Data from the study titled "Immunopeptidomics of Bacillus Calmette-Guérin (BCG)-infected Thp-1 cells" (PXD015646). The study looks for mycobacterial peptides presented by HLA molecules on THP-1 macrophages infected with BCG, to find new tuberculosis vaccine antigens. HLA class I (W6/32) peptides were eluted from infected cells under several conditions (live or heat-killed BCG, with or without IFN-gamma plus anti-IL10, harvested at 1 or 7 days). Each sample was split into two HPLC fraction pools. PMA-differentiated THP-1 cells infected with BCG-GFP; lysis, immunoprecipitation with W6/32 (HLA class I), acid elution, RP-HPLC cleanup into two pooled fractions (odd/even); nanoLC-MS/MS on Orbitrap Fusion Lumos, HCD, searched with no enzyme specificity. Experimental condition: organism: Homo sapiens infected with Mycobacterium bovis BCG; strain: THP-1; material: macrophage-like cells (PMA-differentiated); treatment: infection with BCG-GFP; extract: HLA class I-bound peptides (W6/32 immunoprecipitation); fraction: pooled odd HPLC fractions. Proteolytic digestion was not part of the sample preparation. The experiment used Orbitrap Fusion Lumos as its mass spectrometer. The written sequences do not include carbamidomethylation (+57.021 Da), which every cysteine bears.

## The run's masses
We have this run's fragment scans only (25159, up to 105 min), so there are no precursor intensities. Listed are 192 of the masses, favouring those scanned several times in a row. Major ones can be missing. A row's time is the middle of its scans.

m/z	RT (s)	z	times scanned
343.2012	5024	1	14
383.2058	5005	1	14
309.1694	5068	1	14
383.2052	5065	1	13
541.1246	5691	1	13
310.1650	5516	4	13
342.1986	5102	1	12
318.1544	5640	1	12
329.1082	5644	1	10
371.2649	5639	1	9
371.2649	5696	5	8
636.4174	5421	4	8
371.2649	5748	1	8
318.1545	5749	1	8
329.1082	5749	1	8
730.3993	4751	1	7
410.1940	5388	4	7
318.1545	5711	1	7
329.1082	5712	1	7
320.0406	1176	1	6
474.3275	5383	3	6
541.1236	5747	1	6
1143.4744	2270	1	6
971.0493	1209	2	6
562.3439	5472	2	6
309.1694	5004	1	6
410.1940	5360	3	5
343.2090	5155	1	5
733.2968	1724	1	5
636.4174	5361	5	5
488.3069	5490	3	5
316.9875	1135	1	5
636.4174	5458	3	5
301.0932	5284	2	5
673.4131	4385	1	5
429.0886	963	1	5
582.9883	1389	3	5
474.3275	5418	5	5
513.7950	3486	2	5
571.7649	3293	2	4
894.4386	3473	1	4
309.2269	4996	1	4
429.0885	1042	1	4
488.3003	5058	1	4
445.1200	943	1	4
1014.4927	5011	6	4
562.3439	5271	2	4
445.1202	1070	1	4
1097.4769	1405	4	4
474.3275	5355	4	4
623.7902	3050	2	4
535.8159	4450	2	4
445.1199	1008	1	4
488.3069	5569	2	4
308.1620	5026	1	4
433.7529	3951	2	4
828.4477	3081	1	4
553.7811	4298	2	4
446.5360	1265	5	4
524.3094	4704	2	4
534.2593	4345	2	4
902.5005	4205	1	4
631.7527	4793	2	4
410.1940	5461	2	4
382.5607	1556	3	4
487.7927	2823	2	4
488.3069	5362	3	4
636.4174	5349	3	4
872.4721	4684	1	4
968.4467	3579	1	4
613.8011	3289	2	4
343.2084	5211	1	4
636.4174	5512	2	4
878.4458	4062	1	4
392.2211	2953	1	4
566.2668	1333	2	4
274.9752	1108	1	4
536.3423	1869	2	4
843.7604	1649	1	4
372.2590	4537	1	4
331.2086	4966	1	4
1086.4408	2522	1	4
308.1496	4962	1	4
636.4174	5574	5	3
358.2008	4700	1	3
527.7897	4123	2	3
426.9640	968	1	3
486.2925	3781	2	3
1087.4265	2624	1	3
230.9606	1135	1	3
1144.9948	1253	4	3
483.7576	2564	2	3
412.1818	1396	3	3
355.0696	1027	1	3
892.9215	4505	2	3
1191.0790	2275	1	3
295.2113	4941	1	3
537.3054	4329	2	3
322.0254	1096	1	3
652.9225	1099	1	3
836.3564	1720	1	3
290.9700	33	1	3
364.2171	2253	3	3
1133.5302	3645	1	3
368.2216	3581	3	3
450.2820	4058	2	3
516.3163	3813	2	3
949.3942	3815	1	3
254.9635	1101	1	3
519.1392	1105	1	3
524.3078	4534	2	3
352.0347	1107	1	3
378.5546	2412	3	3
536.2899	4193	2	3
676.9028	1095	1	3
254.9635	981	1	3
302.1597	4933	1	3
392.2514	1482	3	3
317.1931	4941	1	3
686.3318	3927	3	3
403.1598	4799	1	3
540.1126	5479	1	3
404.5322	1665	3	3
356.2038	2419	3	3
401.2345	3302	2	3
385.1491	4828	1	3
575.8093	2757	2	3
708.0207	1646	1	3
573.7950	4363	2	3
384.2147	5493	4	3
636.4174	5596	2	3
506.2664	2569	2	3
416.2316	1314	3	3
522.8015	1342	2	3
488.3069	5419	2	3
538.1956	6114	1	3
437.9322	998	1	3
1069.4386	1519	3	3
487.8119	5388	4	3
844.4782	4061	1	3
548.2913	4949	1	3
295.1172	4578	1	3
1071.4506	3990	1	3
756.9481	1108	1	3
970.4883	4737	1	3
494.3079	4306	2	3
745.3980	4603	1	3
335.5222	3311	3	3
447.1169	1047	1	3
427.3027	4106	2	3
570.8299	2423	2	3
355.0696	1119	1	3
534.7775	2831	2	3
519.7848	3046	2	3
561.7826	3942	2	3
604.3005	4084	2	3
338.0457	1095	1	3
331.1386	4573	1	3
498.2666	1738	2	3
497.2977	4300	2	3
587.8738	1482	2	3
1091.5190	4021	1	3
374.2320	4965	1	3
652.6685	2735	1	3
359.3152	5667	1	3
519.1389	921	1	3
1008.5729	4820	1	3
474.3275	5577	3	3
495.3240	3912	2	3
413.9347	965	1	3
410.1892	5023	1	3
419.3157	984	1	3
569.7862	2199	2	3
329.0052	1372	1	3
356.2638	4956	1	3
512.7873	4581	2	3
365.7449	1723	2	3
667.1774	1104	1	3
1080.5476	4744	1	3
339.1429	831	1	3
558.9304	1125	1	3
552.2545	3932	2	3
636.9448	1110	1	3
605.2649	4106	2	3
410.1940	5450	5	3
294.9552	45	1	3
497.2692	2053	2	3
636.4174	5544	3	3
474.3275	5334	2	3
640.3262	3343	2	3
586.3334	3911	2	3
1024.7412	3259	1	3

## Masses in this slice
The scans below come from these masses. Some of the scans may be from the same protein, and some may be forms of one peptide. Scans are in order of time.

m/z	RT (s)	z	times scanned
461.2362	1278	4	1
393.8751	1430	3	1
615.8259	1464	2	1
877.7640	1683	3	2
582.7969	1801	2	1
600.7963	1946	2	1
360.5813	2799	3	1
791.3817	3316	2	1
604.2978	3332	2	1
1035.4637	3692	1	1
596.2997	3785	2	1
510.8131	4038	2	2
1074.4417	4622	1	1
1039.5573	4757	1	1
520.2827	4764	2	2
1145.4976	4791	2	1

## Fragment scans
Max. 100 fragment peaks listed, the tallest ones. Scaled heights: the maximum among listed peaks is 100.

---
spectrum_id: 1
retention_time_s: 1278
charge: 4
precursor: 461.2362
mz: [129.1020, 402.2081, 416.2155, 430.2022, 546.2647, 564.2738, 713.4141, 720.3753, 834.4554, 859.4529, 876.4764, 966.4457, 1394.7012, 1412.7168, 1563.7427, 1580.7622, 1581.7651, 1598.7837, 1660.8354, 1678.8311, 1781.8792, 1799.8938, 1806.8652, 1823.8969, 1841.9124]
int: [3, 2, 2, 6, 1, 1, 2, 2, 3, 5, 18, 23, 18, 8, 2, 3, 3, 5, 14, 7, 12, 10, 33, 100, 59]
Best hit: SRGEHRQDRRERPY
Estimated confidence: 90%
Assigned peaks:
a4 402.2081
b4 430.2022
y4-H2O 546.2647
y4 564.2738
y5 720.3753
y6-NH3 859.4529
y6 876.4764
b8 966.4457
y10-H2O 1394.7012
y10 1412.7168
y12-H2O 1580.7622
y12-NH3 1581.7651
y12 1598.7837
b13 1660.8354
precursor 1841.9124

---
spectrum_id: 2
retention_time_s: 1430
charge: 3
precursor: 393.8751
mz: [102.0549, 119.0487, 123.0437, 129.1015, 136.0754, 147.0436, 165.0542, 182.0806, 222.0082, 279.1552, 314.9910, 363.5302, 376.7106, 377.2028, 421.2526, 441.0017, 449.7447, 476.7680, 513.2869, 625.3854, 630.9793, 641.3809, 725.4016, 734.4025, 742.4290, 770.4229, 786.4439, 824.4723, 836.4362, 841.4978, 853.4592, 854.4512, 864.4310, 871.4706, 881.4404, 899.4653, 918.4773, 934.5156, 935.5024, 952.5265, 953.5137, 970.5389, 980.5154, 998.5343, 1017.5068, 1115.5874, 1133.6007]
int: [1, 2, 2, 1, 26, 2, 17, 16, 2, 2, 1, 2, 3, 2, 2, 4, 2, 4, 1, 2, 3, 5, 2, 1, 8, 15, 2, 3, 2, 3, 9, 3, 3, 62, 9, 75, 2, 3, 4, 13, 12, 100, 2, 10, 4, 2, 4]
Best hit: EARRKEEVY
Estimated confidence: 99%
Assigned peaks:
a1 102.0549
imm. Y 136.0754
y1 182.0806
b6-H2O 2+ 376.7106
b6-NH3 2+ 377.2028
b4 513.2869
b5 641.3809
a6 742.4290
b6 770.4229
a7 871.4706
b7 899.4653
a8 970.5389
b8-H2O 980.5154
b8 998.5343

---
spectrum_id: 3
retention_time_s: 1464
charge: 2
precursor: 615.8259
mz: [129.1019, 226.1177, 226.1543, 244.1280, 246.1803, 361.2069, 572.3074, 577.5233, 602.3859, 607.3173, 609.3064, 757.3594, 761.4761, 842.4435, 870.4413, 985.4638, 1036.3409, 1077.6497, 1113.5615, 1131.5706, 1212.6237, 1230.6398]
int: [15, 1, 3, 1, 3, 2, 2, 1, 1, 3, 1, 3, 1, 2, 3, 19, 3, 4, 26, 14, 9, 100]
Best hit: not identified

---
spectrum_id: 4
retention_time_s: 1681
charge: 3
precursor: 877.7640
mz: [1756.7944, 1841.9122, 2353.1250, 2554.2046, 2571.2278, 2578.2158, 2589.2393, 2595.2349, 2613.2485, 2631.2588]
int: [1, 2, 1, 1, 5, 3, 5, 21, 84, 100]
Best hit: GFGPGKMDSRGEHRQDRRERPY
Estimated confidence: 60%
Assigned peaks:
y14 1841.9122
b20 2353.1250
precursor 2631.2588

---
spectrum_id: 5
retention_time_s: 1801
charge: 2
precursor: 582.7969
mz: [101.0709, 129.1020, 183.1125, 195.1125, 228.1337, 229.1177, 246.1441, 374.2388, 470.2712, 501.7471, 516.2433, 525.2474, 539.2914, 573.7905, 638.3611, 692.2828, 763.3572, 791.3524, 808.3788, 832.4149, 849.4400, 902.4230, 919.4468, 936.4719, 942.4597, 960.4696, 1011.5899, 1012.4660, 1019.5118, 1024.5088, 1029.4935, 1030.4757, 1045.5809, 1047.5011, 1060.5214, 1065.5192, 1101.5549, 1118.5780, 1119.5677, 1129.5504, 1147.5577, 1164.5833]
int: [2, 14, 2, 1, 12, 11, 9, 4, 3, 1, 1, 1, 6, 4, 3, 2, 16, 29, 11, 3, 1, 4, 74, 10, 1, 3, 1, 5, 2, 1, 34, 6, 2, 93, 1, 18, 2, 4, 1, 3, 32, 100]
Best hit: none found

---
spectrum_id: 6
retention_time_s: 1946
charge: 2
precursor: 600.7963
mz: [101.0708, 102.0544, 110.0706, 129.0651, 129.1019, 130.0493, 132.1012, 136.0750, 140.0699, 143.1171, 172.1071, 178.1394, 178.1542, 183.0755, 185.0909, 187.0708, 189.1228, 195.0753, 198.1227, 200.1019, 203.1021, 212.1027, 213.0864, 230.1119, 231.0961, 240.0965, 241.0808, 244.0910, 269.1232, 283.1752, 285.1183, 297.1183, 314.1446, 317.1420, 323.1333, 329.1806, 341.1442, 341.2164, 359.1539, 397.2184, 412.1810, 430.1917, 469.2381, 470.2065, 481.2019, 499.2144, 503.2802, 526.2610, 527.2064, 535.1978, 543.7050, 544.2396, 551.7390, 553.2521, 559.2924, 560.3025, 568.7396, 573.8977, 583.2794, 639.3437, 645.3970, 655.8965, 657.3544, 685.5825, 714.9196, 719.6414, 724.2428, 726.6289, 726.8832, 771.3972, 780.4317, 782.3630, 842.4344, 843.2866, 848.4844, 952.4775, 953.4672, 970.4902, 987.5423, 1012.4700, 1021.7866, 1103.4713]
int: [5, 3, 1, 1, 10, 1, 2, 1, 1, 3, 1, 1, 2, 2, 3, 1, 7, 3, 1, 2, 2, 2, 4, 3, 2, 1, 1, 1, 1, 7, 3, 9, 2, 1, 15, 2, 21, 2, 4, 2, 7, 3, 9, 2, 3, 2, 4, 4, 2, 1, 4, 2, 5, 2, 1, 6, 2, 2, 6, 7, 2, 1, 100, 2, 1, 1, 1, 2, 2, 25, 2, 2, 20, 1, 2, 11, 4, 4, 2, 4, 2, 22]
Best hit: ETQANPGKGEGL
Estimated confidence: 99%
Assigned peaks:
imm. Q 101.0708
a1 102.0544
y1 132.1012
int QA-CO 172.1071
int GE 187.0708
y2 189.1228
int QA 200.1019
a2 203.1021
int NP 212.1027
b2-H2O 213.0864
int TQ 230.1119
b2 231.0961
int GEG 244.0910
int NPG 269.1232
int PGK 283.1752
int QAN 314.1446
y7 2+ 329.1806
b3-H2O 341.1442
b3 359.1539
int NPGK 397.2184
b4-H2O 412.1810
b4 430.1917
int PGKGE 469.2381
y5 503.2802
int PGKGEG 526.2610
b5-NH3 527.2064
b5 544.2396
y6 560.3025
y7-H2O 639.3437
y7 657.3544
y8 771.3972
y9 842.4344
y10-H2O 952.4775
y10-NH3 953.4672
y10 970.4902
b10 1012.4700

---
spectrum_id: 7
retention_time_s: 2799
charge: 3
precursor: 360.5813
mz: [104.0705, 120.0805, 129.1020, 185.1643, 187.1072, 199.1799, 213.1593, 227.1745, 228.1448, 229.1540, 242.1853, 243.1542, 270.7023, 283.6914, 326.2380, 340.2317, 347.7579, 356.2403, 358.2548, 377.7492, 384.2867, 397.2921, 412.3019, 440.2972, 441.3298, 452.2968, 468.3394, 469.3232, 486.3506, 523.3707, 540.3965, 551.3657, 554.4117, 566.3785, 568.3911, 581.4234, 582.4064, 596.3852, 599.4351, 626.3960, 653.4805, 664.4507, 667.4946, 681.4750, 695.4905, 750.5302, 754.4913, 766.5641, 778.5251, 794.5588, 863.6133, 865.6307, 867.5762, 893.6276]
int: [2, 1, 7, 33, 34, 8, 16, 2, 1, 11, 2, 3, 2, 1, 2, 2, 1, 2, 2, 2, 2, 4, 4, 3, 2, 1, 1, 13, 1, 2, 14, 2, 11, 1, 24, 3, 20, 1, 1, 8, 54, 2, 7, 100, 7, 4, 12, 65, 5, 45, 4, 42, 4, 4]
Best hit: VLLKARLVPA
Estimated confidence: 99%
Assigned peaks:
a2 185.1643
y2 187.1072
int LL-CO 199.1799
b2 213.1593
int LL 227.1745
int AR 228.1448
int LK 242.1853
int KAR 356.2403
y7 2+ 377.7492
int ARLV 440.2972
int LKAR 469.3232
y6 626.3960
a6 653.4805
b6-NH3 664.4507
b6 681.4750
y7 754.4913
a7 766.5641
b7 794.5588
a8 865.6307
y8 867.5762
b8 893.6276

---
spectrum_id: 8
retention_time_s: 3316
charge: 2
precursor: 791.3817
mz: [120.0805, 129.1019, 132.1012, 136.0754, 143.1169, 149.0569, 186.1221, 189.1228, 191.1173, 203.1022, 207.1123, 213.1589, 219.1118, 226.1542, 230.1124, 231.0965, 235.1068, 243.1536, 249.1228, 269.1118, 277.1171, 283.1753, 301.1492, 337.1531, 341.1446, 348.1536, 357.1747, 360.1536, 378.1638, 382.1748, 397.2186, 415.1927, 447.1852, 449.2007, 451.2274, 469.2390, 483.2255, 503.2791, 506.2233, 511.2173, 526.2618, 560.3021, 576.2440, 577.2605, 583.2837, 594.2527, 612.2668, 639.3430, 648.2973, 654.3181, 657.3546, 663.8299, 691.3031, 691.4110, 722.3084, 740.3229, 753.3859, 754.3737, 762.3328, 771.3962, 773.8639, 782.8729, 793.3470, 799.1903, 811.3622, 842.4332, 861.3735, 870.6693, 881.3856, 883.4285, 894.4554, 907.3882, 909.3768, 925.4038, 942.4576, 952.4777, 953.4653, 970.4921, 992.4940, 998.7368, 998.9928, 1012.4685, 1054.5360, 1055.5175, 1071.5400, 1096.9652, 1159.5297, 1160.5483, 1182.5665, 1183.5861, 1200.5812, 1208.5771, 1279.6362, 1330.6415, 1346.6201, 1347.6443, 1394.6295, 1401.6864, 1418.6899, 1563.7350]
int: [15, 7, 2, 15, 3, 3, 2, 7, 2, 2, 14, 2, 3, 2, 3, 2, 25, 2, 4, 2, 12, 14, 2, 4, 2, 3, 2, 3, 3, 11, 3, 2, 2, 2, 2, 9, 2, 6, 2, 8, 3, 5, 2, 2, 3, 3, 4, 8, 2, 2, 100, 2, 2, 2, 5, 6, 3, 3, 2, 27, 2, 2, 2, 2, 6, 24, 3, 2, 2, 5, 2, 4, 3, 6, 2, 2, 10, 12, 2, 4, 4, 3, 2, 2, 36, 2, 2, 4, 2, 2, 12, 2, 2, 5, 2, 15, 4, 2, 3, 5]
Relative to scan 6, the neutral mass is about 381.17 Da heavier. The peaks in common include that scan's y1, y2, y5, y6, y7, y8, y9 and y10. Shifted by that mass: that scan's b2 to 612.2668 (b5 here), b3 to 740.3229 (b6 here), b4 to 811.3622 (b7 here), b5 to 925.4038 (b8 here).
Best hit: YAFETQANPGKGEGL
Estimated confidence: 99%
Assigned peaks:
imm. F 120.0805
y1 132.1012
imm. Y 136.0754
int GK 186.1221
y2 189.1228
int AF-CO 191.1173
int ET-CO 203.1022
a2 207.1123
int AF 219.1118
int TQ 230.1124
int ET 231.0965
b2 235.1068
int FE-CO 249.1228
int FE 277.1171
int PGK 283.1753
int TQA 301.1492
int AFE 348.1536
y4-H2O 357.1747
int FET-H2O 360.1536
int FET 378.1638
b3 382.1748
int NPGK 397.2186
int TQAN 415.1927
int AFET 449.2007
int PGKGE 469.2390
a4 483.2255
y5 503.2791
int FETQ 506.2233
b4 511.2173
int PGKGEG 526.2618
y6 560.3021
b5-H2O 594.2527
b5 612.2668
y7-H2O 639.3430
y7 657.3546
b6-H2O 722.3084
b6 740.3229
y8-H2O 753.3859
y8-NH3 754.3737
y8 771.3962
b7-H2O 793.3470
b7 811.3622
y9 842.4332
b8-H2O 907.3882
b8 925.4038
y10-H2O 952.4777
y10-NH3 953.4653
y10 970.4921
y11 1071.5400
y12-H2O 1182.5665
y12 1200.5812
y13 1347.6443
y14 1418.6899

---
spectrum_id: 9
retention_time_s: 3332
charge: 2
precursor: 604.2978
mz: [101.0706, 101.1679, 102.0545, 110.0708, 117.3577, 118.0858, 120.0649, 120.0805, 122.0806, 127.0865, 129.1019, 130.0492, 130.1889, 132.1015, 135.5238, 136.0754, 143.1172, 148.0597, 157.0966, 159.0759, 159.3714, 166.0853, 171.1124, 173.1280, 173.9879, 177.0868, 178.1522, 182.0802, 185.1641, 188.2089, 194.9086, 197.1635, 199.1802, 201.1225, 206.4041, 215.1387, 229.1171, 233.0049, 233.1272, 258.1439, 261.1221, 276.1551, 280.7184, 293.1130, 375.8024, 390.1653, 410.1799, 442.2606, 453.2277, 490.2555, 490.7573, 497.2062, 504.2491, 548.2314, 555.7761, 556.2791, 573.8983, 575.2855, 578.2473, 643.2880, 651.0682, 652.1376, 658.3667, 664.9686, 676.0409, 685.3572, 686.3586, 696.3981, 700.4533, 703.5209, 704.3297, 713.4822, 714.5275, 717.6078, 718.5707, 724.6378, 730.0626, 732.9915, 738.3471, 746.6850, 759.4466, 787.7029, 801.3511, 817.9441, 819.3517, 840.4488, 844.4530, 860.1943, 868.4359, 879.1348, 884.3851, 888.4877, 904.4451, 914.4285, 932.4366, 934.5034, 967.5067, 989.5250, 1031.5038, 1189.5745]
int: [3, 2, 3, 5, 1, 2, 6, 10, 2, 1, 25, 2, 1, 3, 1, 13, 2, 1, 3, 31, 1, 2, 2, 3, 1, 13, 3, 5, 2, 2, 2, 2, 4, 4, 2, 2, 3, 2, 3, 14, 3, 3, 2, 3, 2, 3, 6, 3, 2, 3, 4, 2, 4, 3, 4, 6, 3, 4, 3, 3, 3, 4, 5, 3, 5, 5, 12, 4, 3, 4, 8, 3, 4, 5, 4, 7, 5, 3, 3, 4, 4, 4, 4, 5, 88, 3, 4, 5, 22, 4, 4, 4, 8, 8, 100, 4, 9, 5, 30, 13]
Best hit: KM(+15.99)LDAEDIVGT
Estimated confidence: 98%
Assigned peaks:
y1-H2O 102.0545
y1 120.0649
int VG-CO 129.1019
int VG 157.0966
y2-H2O 159.0759
y2 177.0868
int LD-CO 201.1225
int LD 229.1171
y3-H2O 258.1439
y3 276.1551
b7 2+ 410.1799
b4 504.2491
b5 575.2855
b6 704.3297
b7-H2O 801.3511
b7 819.3517
b8-CH4SO 868.4359
a8 904.4451
b8-H2O 914.4285
b8 932.4366
b9-CH4SO 967.5067
b9 1031.5038

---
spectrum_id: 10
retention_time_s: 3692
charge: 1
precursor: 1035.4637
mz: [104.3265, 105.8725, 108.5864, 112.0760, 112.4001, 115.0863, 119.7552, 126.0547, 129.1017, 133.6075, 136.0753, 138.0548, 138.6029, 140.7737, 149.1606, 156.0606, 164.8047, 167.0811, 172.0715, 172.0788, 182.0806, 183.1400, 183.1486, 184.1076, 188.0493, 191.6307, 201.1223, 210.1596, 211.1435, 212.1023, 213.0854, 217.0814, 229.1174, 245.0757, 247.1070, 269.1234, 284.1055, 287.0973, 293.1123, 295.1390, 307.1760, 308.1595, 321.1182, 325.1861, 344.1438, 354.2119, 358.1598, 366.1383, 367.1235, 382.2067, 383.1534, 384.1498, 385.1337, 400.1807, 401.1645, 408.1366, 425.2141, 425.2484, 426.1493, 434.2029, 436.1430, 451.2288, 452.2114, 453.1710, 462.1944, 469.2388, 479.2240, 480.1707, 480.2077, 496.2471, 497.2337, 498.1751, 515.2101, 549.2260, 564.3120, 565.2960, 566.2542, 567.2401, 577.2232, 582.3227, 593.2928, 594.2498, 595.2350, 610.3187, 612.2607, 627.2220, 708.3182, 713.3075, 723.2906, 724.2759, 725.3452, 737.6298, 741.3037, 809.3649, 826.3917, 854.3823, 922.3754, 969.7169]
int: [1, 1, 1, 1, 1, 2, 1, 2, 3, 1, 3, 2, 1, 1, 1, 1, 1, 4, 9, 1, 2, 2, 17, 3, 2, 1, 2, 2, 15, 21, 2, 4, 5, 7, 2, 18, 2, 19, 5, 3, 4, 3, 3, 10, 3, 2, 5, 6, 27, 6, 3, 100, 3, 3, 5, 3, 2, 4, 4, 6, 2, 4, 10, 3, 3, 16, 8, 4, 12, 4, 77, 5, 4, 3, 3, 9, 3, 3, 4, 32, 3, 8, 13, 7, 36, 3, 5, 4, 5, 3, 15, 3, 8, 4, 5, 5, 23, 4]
Best hit: LPNGDIDEY
Estimated confidence: 99%
Assigned peaks:
imm. Y 136.0753
y1 182.0806
a2 183.1486
b2 211.1435
int PNG 269.1234
int NGD 287.0973
y2-H2O 293.1123
b3 325.1861
int DID 344.1438
a4 354.2119
int IDE 358.1598
b4 382.2067
int PNGD 384.1498
int NGDI 400.1807
int GDID 401.1645
y3-H2O 408.1366
y3 426.1493
a5 469.2388
b5-H2O 479.2240
b5-NH3 480.2077
b5 497.2337
a6 582.3227
b6-NH3 593.2928
b6 610.3187
int PNGDID 612.2607
b7-NH3 708.3182
b7 725.3452
a8 826.3917
b8 854.3823
y8 922.3754

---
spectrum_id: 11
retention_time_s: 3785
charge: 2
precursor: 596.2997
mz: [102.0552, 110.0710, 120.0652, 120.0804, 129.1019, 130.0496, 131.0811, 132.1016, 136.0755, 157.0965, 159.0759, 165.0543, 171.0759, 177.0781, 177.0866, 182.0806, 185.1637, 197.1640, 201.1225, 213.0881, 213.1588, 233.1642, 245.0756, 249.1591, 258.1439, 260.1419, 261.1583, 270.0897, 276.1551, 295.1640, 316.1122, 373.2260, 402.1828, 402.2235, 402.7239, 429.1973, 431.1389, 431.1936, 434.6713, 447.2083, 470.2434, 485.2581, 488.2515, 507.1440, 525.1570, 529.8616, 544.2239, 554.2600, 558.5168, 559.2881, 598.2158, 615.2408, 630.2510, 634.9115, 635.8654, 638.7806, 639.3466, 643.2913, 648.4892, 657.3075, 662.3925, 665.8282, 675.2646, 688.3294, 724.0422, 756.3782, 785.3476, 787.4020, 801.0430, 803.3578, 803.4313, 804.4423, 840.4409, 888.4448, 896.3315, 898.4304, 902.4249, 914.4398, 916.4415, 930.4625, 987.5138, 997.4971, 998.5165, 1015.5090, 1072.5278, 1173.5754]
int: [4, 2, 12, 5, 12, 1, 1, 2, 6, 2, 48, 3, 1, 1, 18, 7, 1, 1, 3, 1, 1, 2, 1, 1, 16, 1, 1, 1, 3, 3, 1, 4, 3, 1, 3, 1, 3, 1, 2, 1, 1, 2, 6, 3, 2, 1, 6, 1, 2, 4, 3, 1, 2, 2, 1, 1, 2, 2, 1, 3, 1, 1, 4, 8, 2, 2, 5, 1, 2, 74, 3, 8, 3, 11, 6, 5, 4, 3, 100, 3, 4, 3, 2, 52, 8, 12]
Relative to scan 9, the neutral mass is about 16.00 Da lighter. The peaks in common include scan 9's y1, y2 and y3. Shifted by that mass, divided by the ion's charge: scan 9's b4 to 488.2515, b5 to 559.2881, b6 to 688.3294, b7 to 803.3578, b7 2+ to 402.1828.
Best hit: KMLDAEDIVGT
Estimated confidence: 99%
Assigned peaks:
y1-H2O 102.0552
y1 120.0652
int VG-CO 129.1019
int VG 157.0965
y2-H2O 159.0759
y2 177.0866
int IV-CO 185.1637
int IV 213.1588
int ED 245.0756
y3-H2O 258.1439
b2 260.1419
y3 276.1551
int DAE 316.1122
b3 373.2260
b7 2+ 402.1828
int LDAE 429.1973
int DAED 431.1389
int MLDA 431.1936
b4-H2O 470.2434
b4 488.2515
b5 559.2881
b6 688.3294
b7-H2O 785.3476
b7 803.3578
a8 888.4448
b8-H2O 898.4304
y9-H2O 914.4398
b8 916.4415
a9 987.5138
b9-H2O 997.4971
b9 1015.5090
b10 1072.5278

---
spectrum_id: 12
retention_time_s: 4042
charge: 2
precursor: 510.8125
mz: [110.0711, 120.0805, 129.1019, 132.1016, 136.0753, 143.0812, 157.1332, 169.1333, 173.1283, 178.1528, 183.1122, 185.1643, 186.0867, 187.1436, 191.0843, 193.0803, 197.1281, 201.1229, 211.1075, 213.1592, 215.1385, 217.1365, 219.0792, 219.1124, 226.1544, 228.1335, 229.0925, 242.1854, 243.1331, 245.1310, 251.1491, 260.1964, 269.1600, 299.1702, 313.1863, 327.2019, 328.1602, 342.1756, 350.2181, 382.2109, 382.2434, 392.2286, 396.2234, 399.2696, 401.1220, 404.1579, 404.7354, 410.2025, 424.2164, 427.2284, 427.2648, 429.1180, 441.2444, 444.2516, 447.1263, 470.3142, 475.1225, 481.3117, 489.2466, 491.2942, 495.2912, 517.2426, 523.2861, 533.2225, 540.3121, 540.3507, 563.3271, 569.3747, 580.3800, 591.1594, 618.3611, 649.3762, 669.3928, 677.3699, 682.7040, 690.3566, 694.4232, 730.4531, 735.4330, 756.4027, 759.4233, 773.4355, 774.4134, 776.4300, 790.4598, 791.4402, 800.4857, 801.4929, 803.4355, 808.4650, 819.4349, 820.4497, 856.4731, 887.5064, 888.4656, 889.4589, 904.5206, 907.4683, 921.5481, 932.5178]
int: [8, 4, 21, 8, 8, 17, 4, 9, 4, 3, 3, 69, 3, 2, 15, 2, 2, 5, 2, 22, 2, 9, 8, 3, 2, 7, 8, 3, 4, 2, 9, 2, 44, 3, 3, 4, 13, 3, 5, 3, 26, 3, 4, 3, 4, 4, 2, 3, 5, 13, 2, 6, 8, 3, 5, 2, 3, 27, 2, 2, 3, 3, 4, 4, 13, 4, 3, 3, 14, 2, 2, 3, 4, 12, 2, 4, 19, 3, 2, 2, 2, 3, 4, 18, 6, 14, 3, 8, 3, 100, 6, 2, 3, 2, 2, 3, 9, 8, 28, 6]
Best hit: VLNNVVIHL
Estimated confidence: 99%
Assigned peaks:
imm. H 110.0711
y1 132.1016
a2 185.1643
b2 213.1592
int LN 228.1335
int NN 229.0925
y2-H2O 251.1491
y2 269.1600
int NVV 313.1863
b3 327.2019
int NNV 328.1602
int LNN 342.1756
int VIH 350.2181
y3 382.2434
y7-NH3 2+ 396.2234
y7 2+ 404.7354
b4-NH3 424.2164
int NNVV 427.2284
b4 441.2444
y4 481.3117
b5-NH3 523.2861
b5 540.3121
y5 580.3800
y6 694.4232
b7-NH3 735.4330
y7-NH3 791.4402
y7 808.4650
y8-NH3 904.5206
y8 921.5481

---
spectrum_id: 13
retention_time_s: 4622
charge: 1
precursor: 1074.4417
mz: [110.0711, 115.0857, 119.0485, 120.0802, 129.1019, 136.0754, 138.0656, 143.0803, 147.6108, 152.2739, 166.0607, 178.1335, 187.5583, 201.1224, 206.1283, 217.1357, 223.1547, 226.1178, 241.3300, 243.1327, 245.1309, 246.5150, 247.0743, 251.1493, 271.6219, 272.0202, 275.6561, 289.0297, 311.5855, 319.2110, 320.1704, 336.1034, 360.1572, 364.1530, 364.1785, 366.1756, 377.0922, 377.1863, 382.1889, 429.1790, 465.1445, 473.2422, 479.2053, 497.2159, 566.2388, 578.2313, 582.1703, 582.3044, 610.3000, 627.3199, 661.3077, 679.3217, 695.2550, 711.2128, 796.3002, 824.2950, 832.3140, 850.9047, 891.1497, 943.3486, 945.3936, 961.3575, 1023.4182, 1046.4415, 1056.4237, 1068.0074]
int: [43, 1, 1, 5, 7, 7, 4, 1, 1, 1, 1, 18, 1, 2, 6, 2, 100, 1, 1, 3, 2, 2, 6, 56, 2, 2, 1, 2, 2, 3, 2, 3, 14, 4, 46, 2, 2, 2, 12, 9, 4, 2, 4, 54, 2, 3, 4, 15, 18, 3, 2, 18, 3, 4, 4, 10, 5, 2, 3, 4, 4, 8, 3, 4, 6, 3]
Best hit: LHMDSDDEI
Estimated confidence: 98%
Assigned peaks:
imm. H 110.0711
a2 223.1547
y2-H2O 243.1327
int MD 247.0743
b2 251.1493
b3 382.1889
b4-H2O 479.2053
b4 497.2159
b5-H2O 566.2388
y5 578.2313
y7 824.2950
b8 943.3486
y8 961.3575
precursor-H2O 1056.4237

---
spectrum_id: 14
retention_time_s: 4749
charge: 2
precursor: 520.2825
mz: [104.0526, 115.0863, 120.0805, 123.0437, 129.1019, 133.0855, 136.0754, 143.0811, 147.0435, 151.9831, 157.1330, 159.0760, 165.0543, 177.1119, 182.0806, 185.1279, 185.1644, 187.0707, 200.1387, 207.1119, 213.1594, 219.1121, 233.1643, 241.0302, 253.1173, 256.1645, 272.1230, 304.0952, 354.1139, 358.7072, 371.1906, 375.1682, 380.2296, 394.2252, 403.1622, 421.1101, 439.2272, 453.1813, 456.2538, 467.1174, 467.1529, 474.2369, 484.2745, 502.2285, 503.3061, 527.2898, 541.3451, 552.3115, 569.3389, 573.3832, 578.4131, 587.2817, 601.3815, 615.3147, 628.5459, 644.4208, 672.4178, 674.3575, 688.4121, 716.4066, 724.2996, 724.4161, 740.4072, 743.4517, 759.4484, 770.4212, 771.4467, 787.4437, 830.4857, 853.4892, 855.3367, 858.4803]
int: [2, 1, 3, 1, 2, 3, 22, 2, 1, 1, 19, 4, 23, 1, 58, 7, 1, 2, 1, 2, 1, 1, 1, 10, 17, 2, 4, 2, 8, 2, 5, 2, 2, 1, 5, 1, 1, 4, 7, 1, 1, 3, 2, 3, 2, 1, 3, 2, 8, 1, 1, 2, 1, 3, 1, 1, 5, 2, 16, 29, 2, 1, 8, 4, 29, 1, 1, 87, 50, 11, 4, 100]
Best hit: DAIRLFAAY
Estimated confidence: 99%
Assigned peaks:
int AA-CO 115.0863
imm. F 120.0805
imm. Y 136.0754
int AA 143.0811
int AI-CO 157.1330
a2 159.0760
y1 182.0806
int AI 185.1279
b2 187.0707
int FA 219.1121
y2 253.1173
b6 2+ 358.7072
b7 2+ 394.2252
b4-NH3 439.2272
b4 456.2538
a5 541.3451
b5-NH3 552.3115
b5 569.3389
a6 688.4121
b6 716.4066
y6 740.4072
a7 759.4484
b7-NH3 770.4212
b7 787.4437
a8 830.4857
y7 853.4892
b8 858.4803

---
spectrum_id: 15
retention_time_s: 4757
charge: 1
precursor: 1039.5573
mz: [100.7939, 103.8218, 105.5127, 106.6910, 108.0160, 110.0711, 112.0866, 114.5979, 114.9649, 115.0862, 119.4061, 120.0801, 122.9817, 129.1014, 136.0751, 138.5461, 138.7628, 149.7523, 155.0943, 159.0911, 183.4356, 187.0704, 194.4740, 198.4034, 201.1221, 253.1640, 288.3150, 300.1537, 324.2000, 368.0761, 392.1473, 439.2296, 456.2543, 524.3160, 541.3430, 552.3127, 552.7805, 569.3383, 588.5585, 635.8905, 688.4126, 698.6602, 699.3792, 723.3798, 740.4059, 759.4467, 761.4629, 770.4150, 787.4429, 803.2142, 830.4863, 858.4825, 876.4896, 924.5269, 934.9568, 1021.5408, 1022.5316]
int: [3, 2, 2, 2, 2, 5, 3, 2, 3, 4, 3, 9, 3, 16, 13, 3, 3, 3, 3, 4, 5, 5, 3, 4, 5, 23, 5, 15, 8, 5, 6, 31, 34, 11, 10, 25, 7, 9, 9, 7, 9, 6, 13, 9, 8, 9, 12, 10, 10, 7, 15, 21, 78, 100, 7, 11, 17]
Same neutral mass as scan 14, in a different charge state and at about the same time. Shared peaks include scan 14's b2, b4, b5, b7, b8 and y6.
Best hit: DAIRLFAAY
Estimated confidence: 99%
Assigned peaks:
imm. R-NH3 112.0866
imm. F 120.0801
imm. Y 136.0751
b2 187.0704
b3 300.1537
b4-NH3 439.2296
b4 456.2543
a5 541.3430
b5-NH3 552.3127
b5 569.3383
b6-NH3 699.3792
y6-NH3 723.3798
y6 740.4059
a7 759.4467
b7-NH3 770.4150
b7 787.4429
a8 830.4863
b8 858.4825
y8 924.5269
precursor-H2O 1021.5408
precursor-NH3 1022.5316

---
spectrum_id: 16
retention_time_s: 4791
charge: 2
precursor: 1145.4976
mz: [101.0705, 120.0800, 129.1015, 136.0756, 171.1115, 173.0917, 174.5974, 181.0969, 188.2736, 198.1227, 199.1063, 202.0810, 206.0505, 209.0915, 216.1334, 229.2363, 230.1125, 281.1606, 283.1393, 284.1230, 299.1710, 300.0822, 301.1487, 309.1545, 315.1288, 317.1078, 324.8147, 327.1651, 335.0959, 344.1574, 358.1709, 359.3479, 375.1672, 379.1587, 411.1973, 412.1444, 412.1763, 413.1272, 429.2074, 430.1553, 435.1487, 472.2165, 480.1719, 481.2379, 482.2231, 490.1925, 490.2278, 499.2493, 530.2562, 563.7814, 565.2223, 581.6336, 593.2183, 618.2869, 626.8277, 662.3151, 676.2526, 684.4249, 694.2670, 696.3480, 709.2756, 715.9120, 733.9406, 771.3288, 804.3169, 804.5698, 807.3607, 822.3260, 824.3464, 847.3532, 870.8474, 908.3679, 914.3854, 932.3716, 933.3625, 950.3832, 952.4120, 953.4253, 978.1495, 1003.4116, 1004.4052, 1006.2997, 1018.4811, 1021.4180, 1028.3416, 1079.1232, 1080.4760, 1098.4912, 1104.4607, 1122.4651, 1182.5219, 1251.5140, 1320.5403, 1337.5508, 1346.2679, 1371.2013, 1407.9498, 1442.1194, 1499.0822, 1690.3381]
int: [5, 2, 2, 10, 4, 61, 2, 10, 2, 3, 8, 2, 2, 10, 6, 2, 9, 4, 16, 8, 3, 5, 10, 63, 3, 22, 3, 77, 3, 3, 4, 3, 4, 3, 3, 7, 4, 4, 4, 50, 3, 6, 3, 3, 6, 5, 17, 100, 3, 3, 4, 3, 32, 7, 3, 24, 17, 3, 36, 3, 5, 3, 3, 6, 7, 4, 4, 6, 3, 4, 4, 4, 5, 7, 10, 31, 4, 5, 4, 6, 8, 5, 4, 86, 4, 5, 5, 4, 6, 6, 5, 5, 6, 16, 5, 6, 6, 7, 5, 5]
Best hit: (+42.01)-ASNDYTQQATQSYGAYPTQPG
Estimated confidence: 99%
Assigned peaks:
imm. Q 101.0705
imm. Y 136.0756
int PT-CO 171.1115
y2 173.0917
int PT-H2O 181.0969
int PT 199.1063
int SN 202.0810
int TQ 230.1125
y3-H2O 283.1393
y3-NH3 284.1230
y3 301.1487
int PTQ-H2O 309.1545
b3 315.1288
int SND 317.1078
int PTQ 327.1651
int TQQ 358.1709
int QSY 379.1587
b4-H2O 412.1444
b4-NH3 413.1272
int TQQA 429.2074
b4 430.1553
int SNDY 480.1719
y5-H2O 481.2379
y5-NH3 482.2231
int YPTQ 490.2278
y5 499.2493
a5 565.2223
b5 593.2183
y6 662.3151
b6-H2O 676.2526
b6 694.2670
b7-H2O 804.3169
b7 822.3260
b8-H2O 932.3716
b8-NH3 933.3625
b8 950.3832
y9 953.4253
b9-H2O 1003.4116
b9 1021.4180
b10-H2O 1104.4607
b10 1122.4651
b12-NH3 1320.5403
b12 1337.5508

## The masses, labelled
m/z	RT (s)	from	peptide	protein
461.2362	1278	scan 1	SRGEHRQDRRERPY	FUS
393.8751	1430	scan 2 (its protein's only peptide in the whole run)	EARRKEEVY	CCDC22 (rests on one peptide)
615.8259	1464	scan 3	unknown	-
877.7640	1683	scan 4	GFGPGKMDSRGEHRQDRRERPY (uncertain)	FUS, if the peptide is right
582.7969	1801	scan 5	unknown	-
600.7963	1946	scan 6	ETQANPGKGEGL	ARHGAP30
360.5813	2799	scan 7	VLLKARLVPA	FAM171B
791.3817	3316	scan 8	YAFETQANPGKGEGL	ARHGAP30
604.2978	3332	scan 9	KM(+15.99)LDAEDIVGT	ACTN1
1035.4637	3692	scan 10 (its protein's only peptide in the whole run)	LPNGDIDEY	DDX50 (rests on one peptide)
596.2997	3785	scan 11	KMLDAEDIVGT	ACTN1
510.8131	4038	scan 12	VLNNVVIHL	HTT
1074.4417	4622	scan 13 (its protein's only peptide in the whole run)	LHMDSDDEI	CSPP1 (rests on one peptide)
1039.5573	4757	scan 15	DAIRLFAAY	PICALM
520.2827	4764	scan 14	DAIRLFAAY	PICALM
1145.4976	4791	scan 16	(+42.01)-ASNDYTQQATQSYGAYPTQPG	FUS

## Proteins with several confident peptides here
- Scans 1 and 16: 2 peptides of RNA-binding protein FUS (FUS, P35637, Homo sapiens). These scans cover residues 2-22 and 513-526 of its 526 residues. Scan 4 may belong here too.
- Scans 6 and 8: 2 peptides of Rho GTPase-activating protein 30 (ARHGAP30, Q7Z6I6, Homo sapiens). These scans cover residues 1087-1101 of its 1101 residues.